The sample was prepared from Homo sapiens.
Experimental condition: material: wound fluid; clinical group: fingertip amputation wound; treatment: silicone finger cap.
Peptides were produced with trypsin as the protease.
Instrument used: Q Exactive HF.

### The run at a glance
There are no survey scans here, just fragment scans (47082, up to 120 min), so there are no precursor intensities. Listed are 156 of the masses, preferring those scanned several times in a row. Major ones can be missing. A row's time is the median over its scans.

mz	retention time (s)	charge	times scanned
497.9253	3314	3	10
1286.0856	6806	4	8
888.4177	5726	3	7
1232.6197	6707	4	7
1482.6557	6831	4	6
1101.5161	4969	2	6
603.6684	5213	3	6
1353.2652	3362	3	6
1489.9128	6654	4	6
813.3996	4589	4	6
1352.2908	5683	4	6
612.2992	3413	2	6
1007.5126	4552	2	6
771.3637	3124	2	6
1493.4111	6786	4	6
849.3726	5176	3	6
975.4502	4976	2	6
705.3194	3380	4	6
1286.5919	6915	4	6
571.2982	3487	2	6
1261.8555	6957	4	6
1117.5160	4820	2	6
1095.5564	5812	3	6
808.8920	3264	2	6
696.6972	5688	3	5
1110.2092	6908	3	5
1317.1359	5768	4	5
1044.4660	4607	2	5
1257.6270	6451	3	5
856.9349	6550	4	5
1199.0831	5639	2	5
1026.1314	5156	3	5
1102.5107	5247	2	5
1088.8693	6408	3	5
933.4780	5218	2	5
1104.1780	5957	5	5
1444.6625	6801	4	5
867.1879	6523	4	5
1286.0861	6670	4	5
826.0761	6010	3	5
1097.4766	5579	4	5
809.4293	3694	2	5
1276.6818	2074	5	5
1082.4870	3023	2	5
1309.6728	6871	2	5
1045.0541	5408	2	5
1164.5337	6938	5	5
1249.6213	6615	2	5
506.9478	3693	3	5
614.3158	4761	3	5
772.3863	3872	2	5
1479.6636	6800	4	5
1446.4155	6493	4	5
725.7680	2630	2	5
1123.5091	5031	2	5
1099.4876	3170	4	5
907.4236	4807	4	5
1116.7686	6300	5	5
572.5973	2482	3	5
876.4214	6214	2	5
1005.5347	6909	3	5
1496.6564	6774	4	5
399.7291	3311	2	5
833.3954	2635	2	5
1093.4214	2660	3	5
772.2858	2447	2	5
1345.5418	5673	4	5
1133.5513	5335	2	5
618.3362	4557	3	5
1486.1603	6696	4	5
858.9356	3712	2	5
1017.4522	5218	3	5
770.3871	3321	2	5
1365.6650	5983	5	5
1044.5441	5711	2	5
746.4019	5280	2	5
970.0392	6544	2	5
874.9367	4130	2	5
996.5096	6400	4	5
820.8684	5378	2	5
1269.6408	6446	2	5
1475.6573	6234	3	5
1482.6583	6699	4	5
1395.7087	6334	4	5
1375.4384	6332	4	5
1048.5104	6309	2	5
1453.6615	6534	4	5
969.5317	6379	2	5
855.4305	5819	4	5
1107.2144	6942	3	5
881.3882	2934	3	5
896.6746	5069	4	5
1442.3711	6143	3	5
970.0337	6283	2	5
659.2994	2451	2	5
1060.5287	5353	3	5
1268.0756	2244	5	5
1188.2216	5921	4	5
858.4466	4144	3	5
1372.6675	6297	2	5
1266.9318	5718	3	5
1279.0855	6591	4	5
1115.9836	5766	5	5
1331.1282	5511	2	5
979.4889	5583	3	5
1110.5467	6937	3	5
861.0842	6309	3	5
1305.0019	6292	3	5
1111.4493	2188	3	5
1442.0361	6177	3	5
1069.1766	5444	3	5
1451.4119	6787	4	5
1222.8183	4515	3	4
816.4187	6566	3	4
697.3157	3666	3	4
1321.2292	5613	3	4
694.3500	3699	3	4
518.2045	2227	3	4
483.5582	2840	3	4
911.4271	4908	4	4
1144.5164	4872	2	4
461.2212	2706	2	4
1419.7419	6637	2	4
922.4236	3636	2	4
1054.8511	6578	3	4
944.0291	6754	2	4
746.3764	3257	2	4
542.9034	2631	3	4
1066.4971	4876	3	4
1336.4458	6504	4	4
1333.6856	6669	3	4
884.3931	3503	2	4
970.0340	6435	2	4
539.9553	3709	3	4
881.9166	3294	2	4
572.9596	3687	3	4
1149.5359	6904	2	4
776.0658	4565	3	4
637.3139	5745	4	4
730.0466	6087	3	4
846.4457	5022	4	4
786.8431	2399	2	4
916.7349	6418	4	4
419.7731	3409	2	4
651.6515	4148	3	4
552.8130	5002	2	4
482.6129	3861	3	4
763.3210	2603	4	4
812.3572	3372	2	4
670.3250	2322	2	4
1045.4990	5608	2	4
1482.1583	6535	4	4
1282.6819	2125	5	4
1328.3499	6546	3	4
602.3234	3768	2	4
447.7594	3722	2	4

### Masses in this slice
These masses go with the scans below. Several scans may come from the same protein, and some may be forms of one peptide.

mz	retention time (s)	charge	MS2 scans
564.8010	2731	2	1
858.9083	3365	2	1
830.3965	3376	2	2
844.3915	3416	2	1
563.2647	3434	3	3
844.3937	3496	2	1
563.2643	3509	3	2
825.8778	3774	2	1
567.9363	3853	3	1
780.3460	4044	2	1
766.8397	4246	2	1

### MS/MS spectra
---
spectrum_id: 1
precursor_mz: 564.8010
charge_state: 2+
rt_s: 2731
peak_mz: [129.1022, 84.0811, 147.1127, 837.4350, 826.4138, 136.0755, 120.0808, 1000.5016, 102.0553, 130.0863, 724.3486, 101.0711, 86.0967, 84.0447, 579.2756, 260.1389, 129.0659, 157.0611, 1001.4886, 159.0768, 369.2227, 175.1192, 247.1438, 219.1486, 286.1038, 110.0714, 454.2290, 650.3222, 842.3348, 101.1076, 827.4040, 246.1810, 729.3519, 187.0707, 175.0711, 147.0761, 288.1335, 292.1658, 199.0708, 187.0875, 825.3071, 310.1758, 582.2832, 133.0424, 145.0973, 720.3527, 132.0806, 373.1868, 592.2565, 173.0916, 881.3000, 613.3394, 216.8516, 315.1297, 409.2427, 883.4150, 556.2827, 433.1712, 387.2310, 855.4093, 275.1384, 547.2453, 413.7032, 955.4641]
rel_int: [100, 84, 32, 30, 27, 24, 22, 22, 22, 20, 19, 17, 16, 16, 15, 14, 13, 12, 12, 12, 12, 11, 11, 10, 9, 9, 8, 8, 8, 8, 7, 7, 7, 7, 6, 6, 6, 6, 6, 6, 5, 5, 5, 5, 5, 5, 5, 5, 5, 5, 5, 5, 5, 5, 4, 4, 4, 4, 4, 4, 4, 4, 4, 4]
Top candidate: KYLGEEYVK (99%)
From: Serotransferrin (TF, P02787)
Identified fragments: {"84.0447": "imm E-H2O", "84.0811": "imm K-NH3", "86.0967": "imm L/I", "101.1076": "a1", "102.0553": "imm E", "129.1022": "y1-H2O", "130.0863": "y1-NH3", "136.0755": "imm Y", "147.1127": "y1", "246.1810": "y2", "275.1384": "b2-NH3", "292.1658": "b2", "409.2427": "y3", "556.2827": "precursor-NH3²⁺", "720.3527": "b6", "724.3486": "y6", "837.4350": "y7", "883.4150": "b7", "1000.5016": "y8"}

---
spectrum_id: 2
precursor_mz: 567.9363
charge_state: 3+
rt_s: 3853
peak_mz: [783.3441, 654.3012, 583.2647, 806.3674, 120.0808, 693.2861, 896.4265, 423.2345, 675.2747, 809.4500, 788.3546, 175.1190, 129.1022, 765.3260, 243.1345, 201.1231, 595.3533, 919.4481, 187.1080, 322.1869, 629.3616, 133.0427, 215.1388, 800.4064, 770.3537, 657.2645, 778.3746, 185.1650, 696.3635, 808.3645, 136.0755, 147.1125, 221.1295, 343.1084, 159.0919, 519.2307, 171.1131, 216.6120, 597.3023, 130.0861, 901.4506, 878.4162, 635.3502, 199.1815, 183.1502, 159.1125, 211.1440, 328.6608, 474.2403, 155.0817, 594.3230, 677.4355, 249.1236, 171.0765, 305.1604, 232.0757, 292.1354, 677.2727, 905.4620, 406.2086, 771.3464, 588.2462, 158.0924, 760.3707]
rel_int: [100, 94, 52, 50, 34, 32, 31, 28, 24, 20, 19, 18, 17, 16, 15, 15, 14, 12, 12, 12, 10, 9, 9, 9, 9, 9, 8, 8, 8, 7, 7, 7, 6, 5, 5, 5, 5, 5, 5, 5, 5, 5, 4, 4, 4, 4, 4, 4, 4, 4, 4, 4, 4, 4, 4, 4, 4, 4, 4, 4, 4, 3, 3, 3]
Top candidate: [Acetyl]-KC[Carbamidomethyl]STSSLLEAC[Carbamidomethyl]TFR (85%) / none of these (15%)
From: Serotransferrin (TF, P02787)
Identified fragments: {"120.0808": "imm F", "133.0427": "imm C(cam)", "158.0924": "y1-NH3", "171.1131": "b1", "175.1190": "y1", "201.1231": "internal-SL", "215.1388": "internal-LE-CO", "221.1295": "internal-TF-CO", "232.0757": "internal-AC[Carbamidomethyl]", "243.1345": "internal-LE", "249.1236": "internal-TF", "292.1354": "y4²⁺", "305.1604": "y2-NH3", "322.1869": "y2", "406.2086": "y3-NH3", "423.2345": "y3", "583.2647": "y4", "588.2462": "b5-H2O", "654.3012": "y5", "675.2747": "b6-H2O", "693.2861": "b6", "765.3260": "y6-H2O", "778.3746": "a7", "783.3441": "y6", "788.3546": "b7-H2O", "806.3674": "b7", "878.4162": "y7-H2O", "896.4265": "y7", "901.4506": "b8-H2O", "919.4481": "b8"}

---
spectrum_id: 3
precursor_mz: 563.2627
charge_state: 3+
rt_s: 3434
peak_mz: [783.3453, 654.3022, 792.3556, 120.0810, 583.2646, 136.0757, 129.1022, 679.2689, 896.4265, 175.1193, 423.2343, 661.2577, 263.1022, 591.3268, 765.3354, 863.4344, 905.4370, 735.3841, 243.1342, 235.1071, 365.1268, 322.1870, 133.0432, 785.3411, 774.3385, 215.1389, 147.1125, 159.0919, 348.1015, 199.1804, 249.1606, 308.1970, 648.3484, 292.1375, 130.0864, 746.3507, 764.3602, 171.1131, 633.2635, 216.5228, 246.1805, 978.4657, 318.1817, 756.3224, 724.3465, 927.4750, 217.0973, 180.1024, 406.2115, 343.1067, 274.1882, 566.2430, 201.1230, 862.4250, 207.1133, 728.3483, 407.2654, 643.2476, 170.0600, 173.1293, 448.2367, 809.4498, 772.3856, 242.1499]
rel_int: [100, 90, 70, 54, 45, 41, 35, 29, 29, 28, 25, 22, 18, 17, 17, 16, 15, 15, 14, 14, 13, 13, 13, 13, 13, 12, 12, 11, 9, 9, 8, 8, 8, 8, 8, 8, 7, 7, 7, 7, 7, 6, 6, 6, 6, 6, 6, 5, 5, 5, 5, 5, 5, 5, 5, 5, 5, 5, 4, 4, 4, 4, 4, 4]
Top candidate: KC[Carbamidomethyl]S[Formyl]TSSLLEAC[Carbamidomethyl]TFR (25%) / KC[Carbamidomethyl]STS[Formyl]SLLEAC[Carbamidomethyl]TFR (25%) / KC[Carbamidomethyl]STSS[Formyl]LLEAC[Carbamidomethyl]TFR (25%) / KC[Carbamidomethyl]ST[Formyl]SSLLEAC[Carbamidomethyl]TFR (15%)
Positional isomers that this scan does not fully resolve.
From: Serotransferrin (TF, P02787)
Identified fragments under the best match: {"120.0810": "imm F", "133.0432": "imm C(cam)", "173.1293": "internal-SL-CO", "175.1193": "y1", "201.1230": "internal-SL", "215.1389": "internal-LE-CO", "243.1342": "internal-LE", "292.1375": "y4²⁺", "322.1870": "y2", "406.2115": "y3-NH3", "423.2343": "y3", "566.2430": "y4-NH3", "583.2646": "y4", "654.3022": "y5", "661.2577": "b6-H2O", "679.2689": "b6", "764.3602": "a7", "765.3354": "y6-H2O", "774.3385": "b7-H2O", "783.3453": "y6", "792.3556": "b7", "896.4265": "y7", "905.4370": "b8"}

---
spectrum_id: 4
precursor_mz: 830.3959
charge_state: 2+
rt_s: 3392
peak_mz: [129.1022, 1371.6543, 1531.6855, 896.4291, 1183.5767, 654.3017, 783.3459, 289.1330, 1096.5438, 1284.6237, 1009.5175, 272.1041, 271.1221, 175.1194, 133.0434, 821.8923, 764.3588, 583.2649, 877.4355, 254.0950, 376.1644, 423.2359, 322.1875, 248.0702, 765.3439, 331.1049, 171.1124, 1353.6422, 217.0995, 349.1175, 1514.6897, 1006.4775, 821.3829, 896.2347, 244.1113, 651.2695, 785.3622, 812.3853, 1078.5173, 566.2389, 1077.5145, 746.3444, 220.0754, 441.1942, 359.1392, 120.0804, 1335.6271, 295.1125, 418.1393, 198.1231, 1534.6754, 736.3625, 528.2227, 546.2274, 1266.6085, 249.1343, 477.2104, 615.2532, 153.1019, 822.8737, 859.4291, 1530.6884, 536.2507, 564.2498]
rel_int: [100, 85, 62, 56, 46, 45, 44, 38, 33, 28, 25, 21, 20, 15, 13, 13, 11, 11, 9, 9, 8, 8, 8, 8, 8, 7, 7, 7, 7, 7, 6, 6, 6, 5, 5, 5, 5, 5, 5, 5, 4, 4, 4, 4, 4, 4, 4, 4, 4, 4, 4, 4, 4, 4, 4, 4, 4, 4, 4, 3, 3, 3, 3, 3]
Against scan 2, this peptide measures about 42.01 Da lighter. Recurring here: scan 2's y1, y2, y3, y4, y5, y6 and y7. Shifted by that mass: scan 2's b6 to 651.2695, b7 to 764.3588, b8 to 877.4355.
Top candidate: KC[Carbamidomethyl]STSSLLEAC[Carbamidomethyl]TFR (99%)
From: Serotransferrin (TF, P02787)
Identified fragments: {"120.0804": "imm F", "133.0434": "imm C(cam)", "175.1194": "y1", "220.0754": "internal-C[Carbamidomethyl]S-CO", "248.0702": "internal-C[Carbamidomethyl]S", "271.1221": "b2-H2O", "272.1041": "b2-NH3", "289.1330": "b2", "322.1875": "y2", "331.1049": "internal-C[Carbamidomethyl]ST-H2O", "349.1175": "internal-C[Carbamidomethyl]ST", "359.1392": "b3-NH3", "376.1644": "b3", "423.2359": "y3", "477.2104": "b4", "536.2507": "a5", "546.2274": "b5-H2O", "564.2498": "b5", "566.2389": "y4-NH3", "583.2649": "y4", "651.2695": "b6", "654.3017": "y5", "736.3625": "a7", "746.3444": "b7-H2O", "764.3588": "b7", "783.3459": "y6", "821.3829": "precursor-H2O²⁺", "859.4291": "b8-H2O", "877.4355": "b8", "896.4291": "y7", "1006.4775": "b9", "1009.5175": "y8", "1077.5145": "b10", "1078.5173": "b10 13C", "1096.5438": "y9", "1183.5767": "y10", "1266.6085": "y11-H2O", "1284.6237": "y11", "1353.6422": "y12-H2O", "1371.6543": "y12", "1531.6855": "y13"}

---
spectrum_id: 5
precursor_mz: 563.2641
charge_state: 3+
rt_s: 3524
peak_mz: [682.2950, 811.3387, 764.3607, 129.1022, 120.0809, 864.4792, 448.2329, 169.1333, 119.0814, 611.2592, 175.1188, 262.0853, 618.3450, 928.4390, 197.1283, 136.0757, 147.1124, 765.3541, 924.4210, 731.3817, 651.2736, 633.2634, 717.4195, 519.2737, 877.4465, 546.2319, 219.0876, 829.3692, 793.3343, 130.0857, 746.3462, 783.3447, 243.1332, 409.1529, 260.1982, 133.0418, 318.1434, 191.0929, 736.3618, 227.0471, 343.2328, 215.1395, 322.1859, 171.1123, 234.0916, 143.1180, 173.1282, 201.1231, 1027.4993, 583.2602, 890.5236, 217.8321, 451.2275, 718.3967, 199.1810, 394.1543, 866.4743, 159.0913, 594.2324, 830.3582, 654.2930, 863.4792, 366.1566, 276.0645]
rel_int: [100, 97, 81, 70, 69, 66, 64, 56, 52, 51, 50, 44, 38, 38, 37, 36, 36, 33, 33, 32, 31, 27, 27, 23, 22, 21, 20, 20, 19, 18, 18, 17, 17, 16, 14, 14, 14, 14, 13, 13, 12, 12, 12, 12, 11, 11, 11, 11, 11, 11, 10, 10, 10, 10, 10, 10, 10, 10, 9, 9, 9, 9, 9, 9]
Against scan 4, the neutral mass is about 27.99 Da heavier. Shared peaks include that scan's b6, b7, b8, y1 and y2. Moved by the same mass: scan 4's y3 to 451.2275, y4 to 611.2592, y5 to 682.2950, y6 to 811.3387, y7 to 924.4210.
Top candidate: KC[Carbamidomethyl]STSSLLEAC[Carbamidomethyl]T[Formyl]FR (90%)
From: Serotransferrin (TF, P02787)
Identified fragments: {"120.0809": "imm F", "133.0418": "imm C(cam)", "175.1188": "y1", "322.1859": "y2", "451.2275": "y3", "546.2319": "b5-H2O", "594.2324": "y4-NH3", "611.2592": "y4", "633.2634": "b6-H2O", "651.2736": "b6", "682.2950": "y5", "736.3618": "a7", "746.3462": "b7-H2O", "764.3607": "b7", "793.3343": "y6-H2O", "811.3387": "y6", "877.4465": "b8", "924.4210": "y7"}

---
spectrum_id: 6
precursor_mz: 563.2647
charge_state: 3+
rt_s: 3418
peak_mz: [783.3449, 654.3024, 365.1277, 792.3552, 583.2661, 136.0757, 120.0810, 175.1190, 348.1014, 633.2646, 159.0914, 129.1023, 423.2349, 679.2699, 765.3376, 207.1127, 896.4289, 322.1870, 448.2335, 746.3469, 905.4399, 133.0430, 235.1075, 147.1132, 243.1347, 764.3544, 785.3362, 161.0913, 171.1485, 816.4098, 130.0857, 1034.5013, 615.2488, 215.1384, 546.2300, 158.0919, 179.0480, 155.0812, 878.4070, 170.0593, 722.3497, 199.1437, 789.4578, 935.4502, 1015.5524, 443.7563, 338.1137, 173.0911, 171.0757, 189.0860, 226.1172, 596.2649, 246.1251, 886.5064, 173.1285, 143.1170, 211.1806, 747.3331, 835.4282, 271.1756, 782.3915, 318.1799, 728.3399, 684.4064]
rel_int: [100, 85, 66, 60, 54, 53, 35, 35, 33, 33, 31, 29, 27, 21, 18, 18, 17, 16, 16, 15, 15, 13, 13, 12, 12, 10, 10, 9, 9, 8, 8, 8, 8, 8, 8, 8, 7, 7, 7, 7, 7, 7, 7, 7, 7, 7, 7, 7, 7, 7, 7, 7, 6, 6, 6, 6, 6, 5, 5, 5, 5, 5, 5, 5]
Against scan 4, this peptide measures about 28.00 Da heavier. The peaks in common include scan 4's y1, y2, y3, y4, y5, y6 and y7. Shifted by that mass: that scan's b6 to 679.2699, b7 to 792.3552, b8 to 905.4399.
Top candidate: KC[Carbamidomethyl]STSS[Formyl]LLEAC[Carbamidomethyl]TFR (50%) / KC[Carbamidomethyl]S[Formyl]TSSLLEAC[Carbamidomethyl]TFR (15%) / KC[Carbamidomethyl]STS[Formyl]SLLEAC[Carbamidomethyl]TFR (15%) / KC[Carbamidomethyl]ST[Formyl]SSLLEAC[Carbamidomethyl]TFR (10%)
Positional isomers that this scan does not fully resolve.
From: Serotransferrin (TF, P02787)
Identified fragments under the best match: {"120.0810": "imm F", "133.0430": "imm C(cam)", "158.0919": "y1-NH3", "161.0913": "internal-ST-CO", "171.0757": "internal-ST-H2O", "175.1190": "y1", "189.0860": "internal-ST", "215.1384": "internal-LE-CO", "243.1347": "internal-LE", "322.1870": "y2", "423.2349": "y3", "546.2300": "b5-H2O", "583.2661": "y4", "654.3024": "y5", "679.2699": "b6", "765.3376": "y6-H2O", "783.3449": "y6", "792.3552": "b7", "896.4289": "y7", "905.4399": "b8"}

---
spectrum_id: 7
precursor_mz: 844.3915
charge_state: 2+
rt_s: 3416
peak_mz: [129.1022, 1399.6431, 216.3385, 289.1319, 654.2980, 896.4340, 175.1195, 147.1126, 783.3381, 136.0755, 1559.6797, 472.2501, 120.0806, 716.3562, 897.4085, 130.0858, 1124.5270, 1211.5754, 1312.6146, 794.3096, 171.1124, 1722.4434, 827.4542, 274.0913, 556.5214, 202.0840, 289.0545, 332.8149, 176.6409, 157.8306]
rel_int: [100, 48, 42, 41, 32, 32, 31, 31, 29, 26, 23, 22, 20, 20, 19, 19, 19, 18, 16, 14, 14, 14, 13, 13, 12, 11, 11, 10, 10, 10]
Against scan 4, this peptide measures about 27.99 Da heavier. Shared peaks include scan 4's b2, y1, y5, y6 and y7. Shifted by that mass: scan 4's y9 to 1124.5270, y10 to 1211.5754, y11 to 1312.6146, y12 to 1399.6431, y13 to 1559.6797.
Top candidate: KC[Carbamidomethyl]STSS[Formyl]LLEAC[Carbamidomethyl]TFR (80%) / KC[Carbamidomethyl]STS[Formyl]SLLEAC[Carbamidomethyl]TFR (10%) / none of these (10%)
Positional isomers that this scan does not fully resolve.
From: Serotransferrin (TF, P02787)
Identified fragments under the best match: {"120.0806": "imm F", "175.1195": "y1", "289.1319": "b2", "654.2980": "y5", "783.3381": "y6", "896.4340": "y7", "1124.5270": "y9", "1211.5754": "y10", "1312.6146": "y11", "1399.6431": "y12", "1559.6797": "y13"}

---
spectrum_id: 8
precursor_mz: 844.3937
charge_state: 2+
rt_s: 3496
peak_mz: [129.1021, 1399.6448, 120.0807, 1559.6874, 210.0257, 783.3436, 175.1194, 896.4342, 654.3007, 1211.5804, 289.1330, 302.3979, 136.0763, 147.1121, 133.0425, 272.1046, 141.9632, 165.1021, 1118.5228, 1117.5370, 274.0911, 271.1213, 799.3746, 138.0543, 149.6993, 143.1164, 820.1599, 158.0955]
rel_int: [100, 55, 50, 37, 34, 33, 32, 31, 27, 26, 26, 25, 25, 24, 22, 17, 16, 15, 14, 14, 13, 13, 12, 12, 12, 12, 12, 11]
Top candidate: KC[Carbamidomethyl]STS[Formyl]SLLEAC[Carbamidomethyl]TFR (40%) / KC[Carbamidomethyl]STSS[Formyl]LLEAC[Carbamidomethyl]TFR (40%) / none of these (20%)
Positional isomers that this scan does not fully resolve.
From: Serotransferrin (TF, P02787)
Identified fragments under the best match: {"120.0807": "imm F", "133.0425": "imm C(cam)", "158.0955": "y1-NH3", "175.1194": "y1", "271.1213": "b2-H2O", "272.1046": "b2-NH3", "289.1330": "b2", "654.3007": "y5", "783.3436": "y6", "896.4342": "y7", "1211.5804": "y10", "1399.6448": "y12", "1559.6874": "y13"}

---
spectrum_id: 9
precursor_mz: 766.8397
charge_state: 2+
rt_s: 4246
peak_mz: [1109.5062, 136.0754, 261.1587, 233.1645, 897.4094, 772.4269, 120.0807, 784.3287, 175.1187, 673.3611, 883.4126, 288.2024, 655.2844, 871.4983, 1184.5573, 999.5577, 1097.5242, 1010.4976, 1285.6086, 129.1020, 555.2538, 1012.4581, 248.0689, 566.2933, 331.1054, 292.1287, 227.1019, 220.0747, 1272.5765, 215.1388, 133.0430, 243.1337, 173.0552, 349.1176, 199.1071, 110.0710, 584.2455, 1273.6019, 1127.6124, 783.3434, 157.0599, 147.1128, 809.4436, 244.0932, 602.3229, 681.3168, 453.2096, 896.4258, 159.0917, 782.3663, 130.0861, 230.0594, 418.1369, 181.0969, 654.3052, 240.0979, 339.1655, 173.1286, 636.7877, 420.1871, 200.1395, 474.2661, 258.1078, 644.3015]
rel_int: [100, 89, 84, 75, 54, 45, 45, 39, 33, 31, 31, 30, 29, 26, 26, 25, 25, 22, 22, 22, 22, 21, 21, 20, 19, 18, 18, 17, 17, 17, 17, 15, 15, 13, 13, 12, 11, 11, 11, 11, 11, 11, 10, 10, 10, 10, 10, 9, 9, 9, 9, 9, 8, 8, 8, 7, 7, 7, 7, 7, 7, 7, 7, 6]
Top candidate: no confident match

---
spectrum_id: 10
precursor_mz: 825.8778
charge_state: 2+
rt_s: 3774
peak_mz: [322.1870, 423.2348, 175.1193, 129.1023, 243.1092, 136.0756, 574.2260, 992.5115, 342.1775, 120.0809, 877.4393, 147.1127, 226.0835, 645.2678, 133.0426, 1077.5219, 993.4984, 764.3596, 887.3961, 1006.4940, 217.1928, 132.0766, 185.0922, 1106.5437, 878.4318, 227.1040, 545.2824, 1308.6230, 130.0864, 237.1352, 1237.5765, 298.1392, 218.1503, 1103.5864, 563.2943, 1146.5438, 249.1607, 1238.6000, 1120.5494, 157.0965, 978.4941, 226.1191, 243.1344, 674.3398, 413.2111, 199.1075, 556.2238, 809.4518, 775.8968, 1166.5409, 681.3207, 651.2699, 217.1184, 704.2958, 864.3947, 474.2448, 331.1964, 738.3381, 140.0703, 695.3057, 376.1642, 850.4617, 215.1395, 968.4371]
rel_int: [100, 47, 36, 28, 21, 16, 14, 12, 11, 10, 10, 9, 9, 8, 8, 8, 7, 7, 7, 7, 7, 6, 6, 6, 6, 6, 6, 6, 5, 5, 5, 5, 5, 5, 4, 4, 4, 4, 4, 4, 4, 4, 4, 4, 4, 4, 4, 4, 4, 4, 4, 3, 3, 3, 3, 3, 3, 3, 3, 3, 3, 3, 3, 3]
Compared with scan 4, the neutral mass is about 9.04 Da lighter. The peaks in common include that scan's b6, b7, b8, b9, b10, y1, y2 and y3. Shifted by that mass: scan 4's y4 to 574.2260, y5 to 645.2678, y7 to 887.3961.
Top candidate: KC[Carbamidomethyl]STSSLLEAC[Trioxidation]TFR (90%)
From: Serotransferrin (TF, P02787)
Identified fragments: {"120.0809": "imm F", "133.0426": "imm C(cam)", "175.1193": "y1", "215.1395": "internal-LE-CO", "243.1344": "internal-LE", "322.1870": "y2", "376.1642": "b3", "423.2348": "y3", "556.2238": "y4-H2O", "574.2260": "y4", "645.2678": "y5", "651.2699": "b6", "764.3596": "b7", "877.4393": "b8", "887.3961": "y7", "978.4941": "a9", "1006.4940": "b9", "1077.5219": "b10"}

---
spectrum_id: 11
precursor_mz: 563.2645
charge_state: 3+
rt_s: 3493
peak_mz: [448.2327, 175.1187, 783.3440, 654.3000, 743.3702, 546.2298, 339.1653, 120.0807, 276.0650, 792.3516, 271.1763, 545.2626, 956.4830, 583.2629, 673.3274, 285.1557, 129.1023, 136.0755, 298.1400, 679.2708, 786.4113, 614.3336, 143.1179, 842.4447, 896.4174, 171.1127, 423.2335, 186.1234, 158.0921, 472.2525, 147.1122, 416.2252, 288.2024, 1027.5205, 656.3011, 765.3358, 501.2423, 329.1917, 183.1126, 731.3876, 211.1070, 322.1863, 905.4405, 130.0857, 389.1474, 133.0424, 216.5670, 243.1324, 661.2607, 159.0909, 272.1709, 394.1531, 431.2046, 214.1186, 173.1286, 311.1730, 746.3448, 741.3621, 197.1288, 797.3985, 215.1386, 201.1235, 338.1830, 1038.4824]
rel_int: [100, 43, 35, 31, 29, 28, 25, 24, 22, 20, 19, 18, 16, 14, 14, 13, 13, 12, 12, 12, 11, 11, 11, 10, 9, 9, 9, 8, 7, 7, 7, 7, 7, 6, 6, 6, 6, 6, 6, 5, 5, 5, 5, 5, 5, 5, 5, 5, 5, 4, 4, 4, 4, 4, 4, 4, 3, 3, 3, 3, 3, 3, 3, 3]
Relative to scan 4, this peptide measures about 27.99 Da heavier. Recurring here: scan 4's y1, y2, y3, y4, y5, y6 and y7. Moved by the same mass: scan 4's b6 to 679.2708, b7 to 792.3516, b8 to 905.4405.
Top candidate: KC[Carbamidomethyl]STSS[Formyl]LLEAC[Carbamidomethyl]TFR (60%) / KC[Carbamidomethyl]S[Formyl]TSSLLEAC[Carbamidomethyl]TFR (10%) / KC[Carbamidomethyl]STS[Formyl]SLLEAC[Carbamidomethyl]TFR (10%) / KC[Carbamidomethyl]ST[Formyl]SSLLEAC[Carbamidomethyl]TFR (5%)
Positional isomers that this scan does not fully resolve.
From: Serotransferrin (TF, P02787)
Identified fragments under the best match: {"120.0807": "imm F", "133.0424": "imm C(cam)", "158.0921": "y1-NH3", "175.1187": "y1", "322.1863": "y2", "423.2335": "y3", "546.2298": "b5-H2O", "583.2629": "y4", "654.3000": "y5", "661.2607": "b6-H2O", "679.2708": "b6", "765.3358": "y6-H2O", "783.3440": "y6", "792.3516": "b7", "896.4174": "y7", "905.4405": "b8"}

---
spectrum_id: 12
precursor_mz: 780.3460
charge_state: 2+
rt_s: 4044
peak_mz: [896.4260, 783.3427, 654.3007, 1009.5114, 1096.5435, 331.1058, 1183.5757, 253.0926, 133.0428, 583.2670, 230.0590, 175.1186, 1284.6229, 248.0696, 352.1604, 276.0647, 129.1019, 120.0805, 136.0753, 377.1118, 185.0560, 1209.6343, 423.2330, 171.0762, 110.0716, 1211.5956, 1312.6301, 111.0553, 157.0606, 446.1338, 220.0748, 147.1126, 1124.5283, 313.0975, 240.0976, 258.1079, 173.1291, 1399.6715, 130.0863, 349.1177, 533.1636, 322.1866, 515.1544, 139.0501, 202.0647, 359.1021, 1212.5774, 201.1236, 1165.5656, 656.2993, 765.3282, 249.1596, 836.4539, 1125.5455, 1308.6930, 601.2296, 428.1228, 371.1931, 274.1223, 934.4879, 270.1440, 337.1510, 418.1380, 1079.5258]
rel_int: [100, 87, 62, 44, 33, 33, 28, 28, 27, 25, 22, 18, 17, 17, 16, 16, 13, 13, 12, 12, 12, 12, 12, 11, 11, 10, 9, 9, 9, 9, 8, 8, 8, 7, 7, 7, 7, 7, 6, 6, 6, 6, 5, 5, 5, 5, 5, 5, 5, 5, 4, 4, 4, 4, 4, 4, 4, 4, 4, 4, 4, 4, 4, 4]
Top candidate: no peptide assigned

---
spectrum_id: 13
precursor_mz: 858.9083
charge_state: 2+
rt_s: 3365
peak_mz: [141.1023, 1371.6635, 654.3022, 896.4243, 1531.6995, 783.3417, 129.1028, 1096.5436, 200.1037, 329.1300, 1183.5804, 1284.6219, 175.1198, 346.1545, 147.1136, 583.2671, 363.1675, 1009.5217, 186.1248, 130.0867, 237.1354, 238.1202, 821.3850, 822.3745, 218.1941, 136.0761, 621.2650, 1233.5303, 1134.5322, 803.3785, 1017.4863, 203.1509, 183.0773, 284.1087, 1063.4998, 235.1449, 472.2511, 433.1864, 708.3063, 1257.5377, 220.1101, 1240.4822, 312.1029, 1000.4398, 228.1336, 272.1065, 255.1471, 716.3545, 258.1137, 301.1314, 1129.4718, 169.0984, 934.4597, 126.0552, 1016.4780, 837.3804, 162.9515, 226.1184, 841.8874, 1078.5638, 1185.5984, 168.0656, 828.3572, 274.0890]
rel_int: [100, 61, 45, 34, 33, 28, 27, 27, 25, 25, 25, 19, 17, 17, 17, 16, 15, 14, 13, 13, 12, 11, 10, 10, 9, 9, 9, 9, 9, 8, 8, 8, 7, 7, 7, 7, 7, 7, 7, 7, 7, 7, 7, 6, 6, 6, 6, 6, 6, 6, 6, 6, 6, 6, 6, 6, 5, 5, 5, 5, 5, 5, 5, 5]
Compared with scan 4, the neutral mass is about 57.02 Da heavier. Shared peaks include that scan's y6, y7, y8, y9, y10, y11, y12 and y13. Shifted by that mass: that scan's b2 to 346.1545, b3 to 433.1864, b5 to 621.2650, b6 to 708.3063, b7 to 821.3850.
Top candidate: [Carbamidomethyl]-KC[Carbamidomethyl]STSSLLEAC[Carbamidomethyl]TFR (70%) / K[Carbamidomethyl]C[Carbamidomethyl]STSSLLEAC[Carbamidomethyl]TFR (20%)
Positional isomers that this scan does not fully resolve.
From: Serotransferrin (TF, P02787)
Identified fragments under the best match: {"175.1198": "y1", "186.1248": "b1", "329.1300": "b2-NH3", "346.1545": "b2", "433.1864": "b3", "583.2671": "y4", "621.2650": "b5", "654.3022": "y5", "708.3063": "b6", "783.3417": "y6", "803.3785": "b7-H2O", "821.3850": "b7", "896.4243": "y7", "934.4597": "b8", "1009.5217": "y8", "1063.4998": "b9", "1096.5436": "y9", "1134.5322": "b10", "1183.5804": "y10", "1284.6219": "y11", "1371.6635": "y12", "1531.6995": "y13"}

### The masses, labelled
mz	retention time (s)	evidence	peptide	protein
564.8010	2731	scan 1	KYLGEEYVK	TF
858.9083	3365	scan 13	[Carbamidomethyl]-KC[Carbamidomethyl]STSSLLEAC[Carbamidomethyl]TFR (site uncertain)	TF
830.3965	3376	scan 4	KC[Carbamidomethyl]STSSLLEAC[Carbamidomethyl]TFR	TF
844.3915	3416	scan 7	KC[Carbamidomethyl]STSS[Formyl]LLEAC[Carbamidomethyl]TFR (site uncertain)	TF
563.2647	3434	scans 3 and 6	KC[Carbamidomethyl]STSS[Formyl]LLEAC[Carbamidomethyl]TFR (site uncertain)	TF
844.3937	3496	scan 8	KC[Carbamidomethyl]STS[Formyl]SLLEAC[Carbamidomethyl]TFR (site uncertain)	TF
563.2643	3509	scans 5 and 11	KC[Carbamidomethyl]STSSLLEAC[Carbamidomethyl]T[Formyl]FR	TF
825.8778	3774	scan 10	KC[Carbamidomethyl]STSSLLEAC[Trioxidation]TFR	TF
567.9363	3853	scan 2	[Acetyl]-KC[Carbamidomethyl]STSSLLEAC[Carbamidomethyl]TFR	TF
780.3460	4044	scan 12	unknown	-
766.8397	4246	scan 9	unknown	-

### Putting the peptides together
- Scans 1, 2, 3, 4, 5, 6, 7, 8, 10, 11 and 13: 2 peptides of Serotransferrin (TF, P02787). These scans cover residues 668-676 and 683-696 of its 698 residues.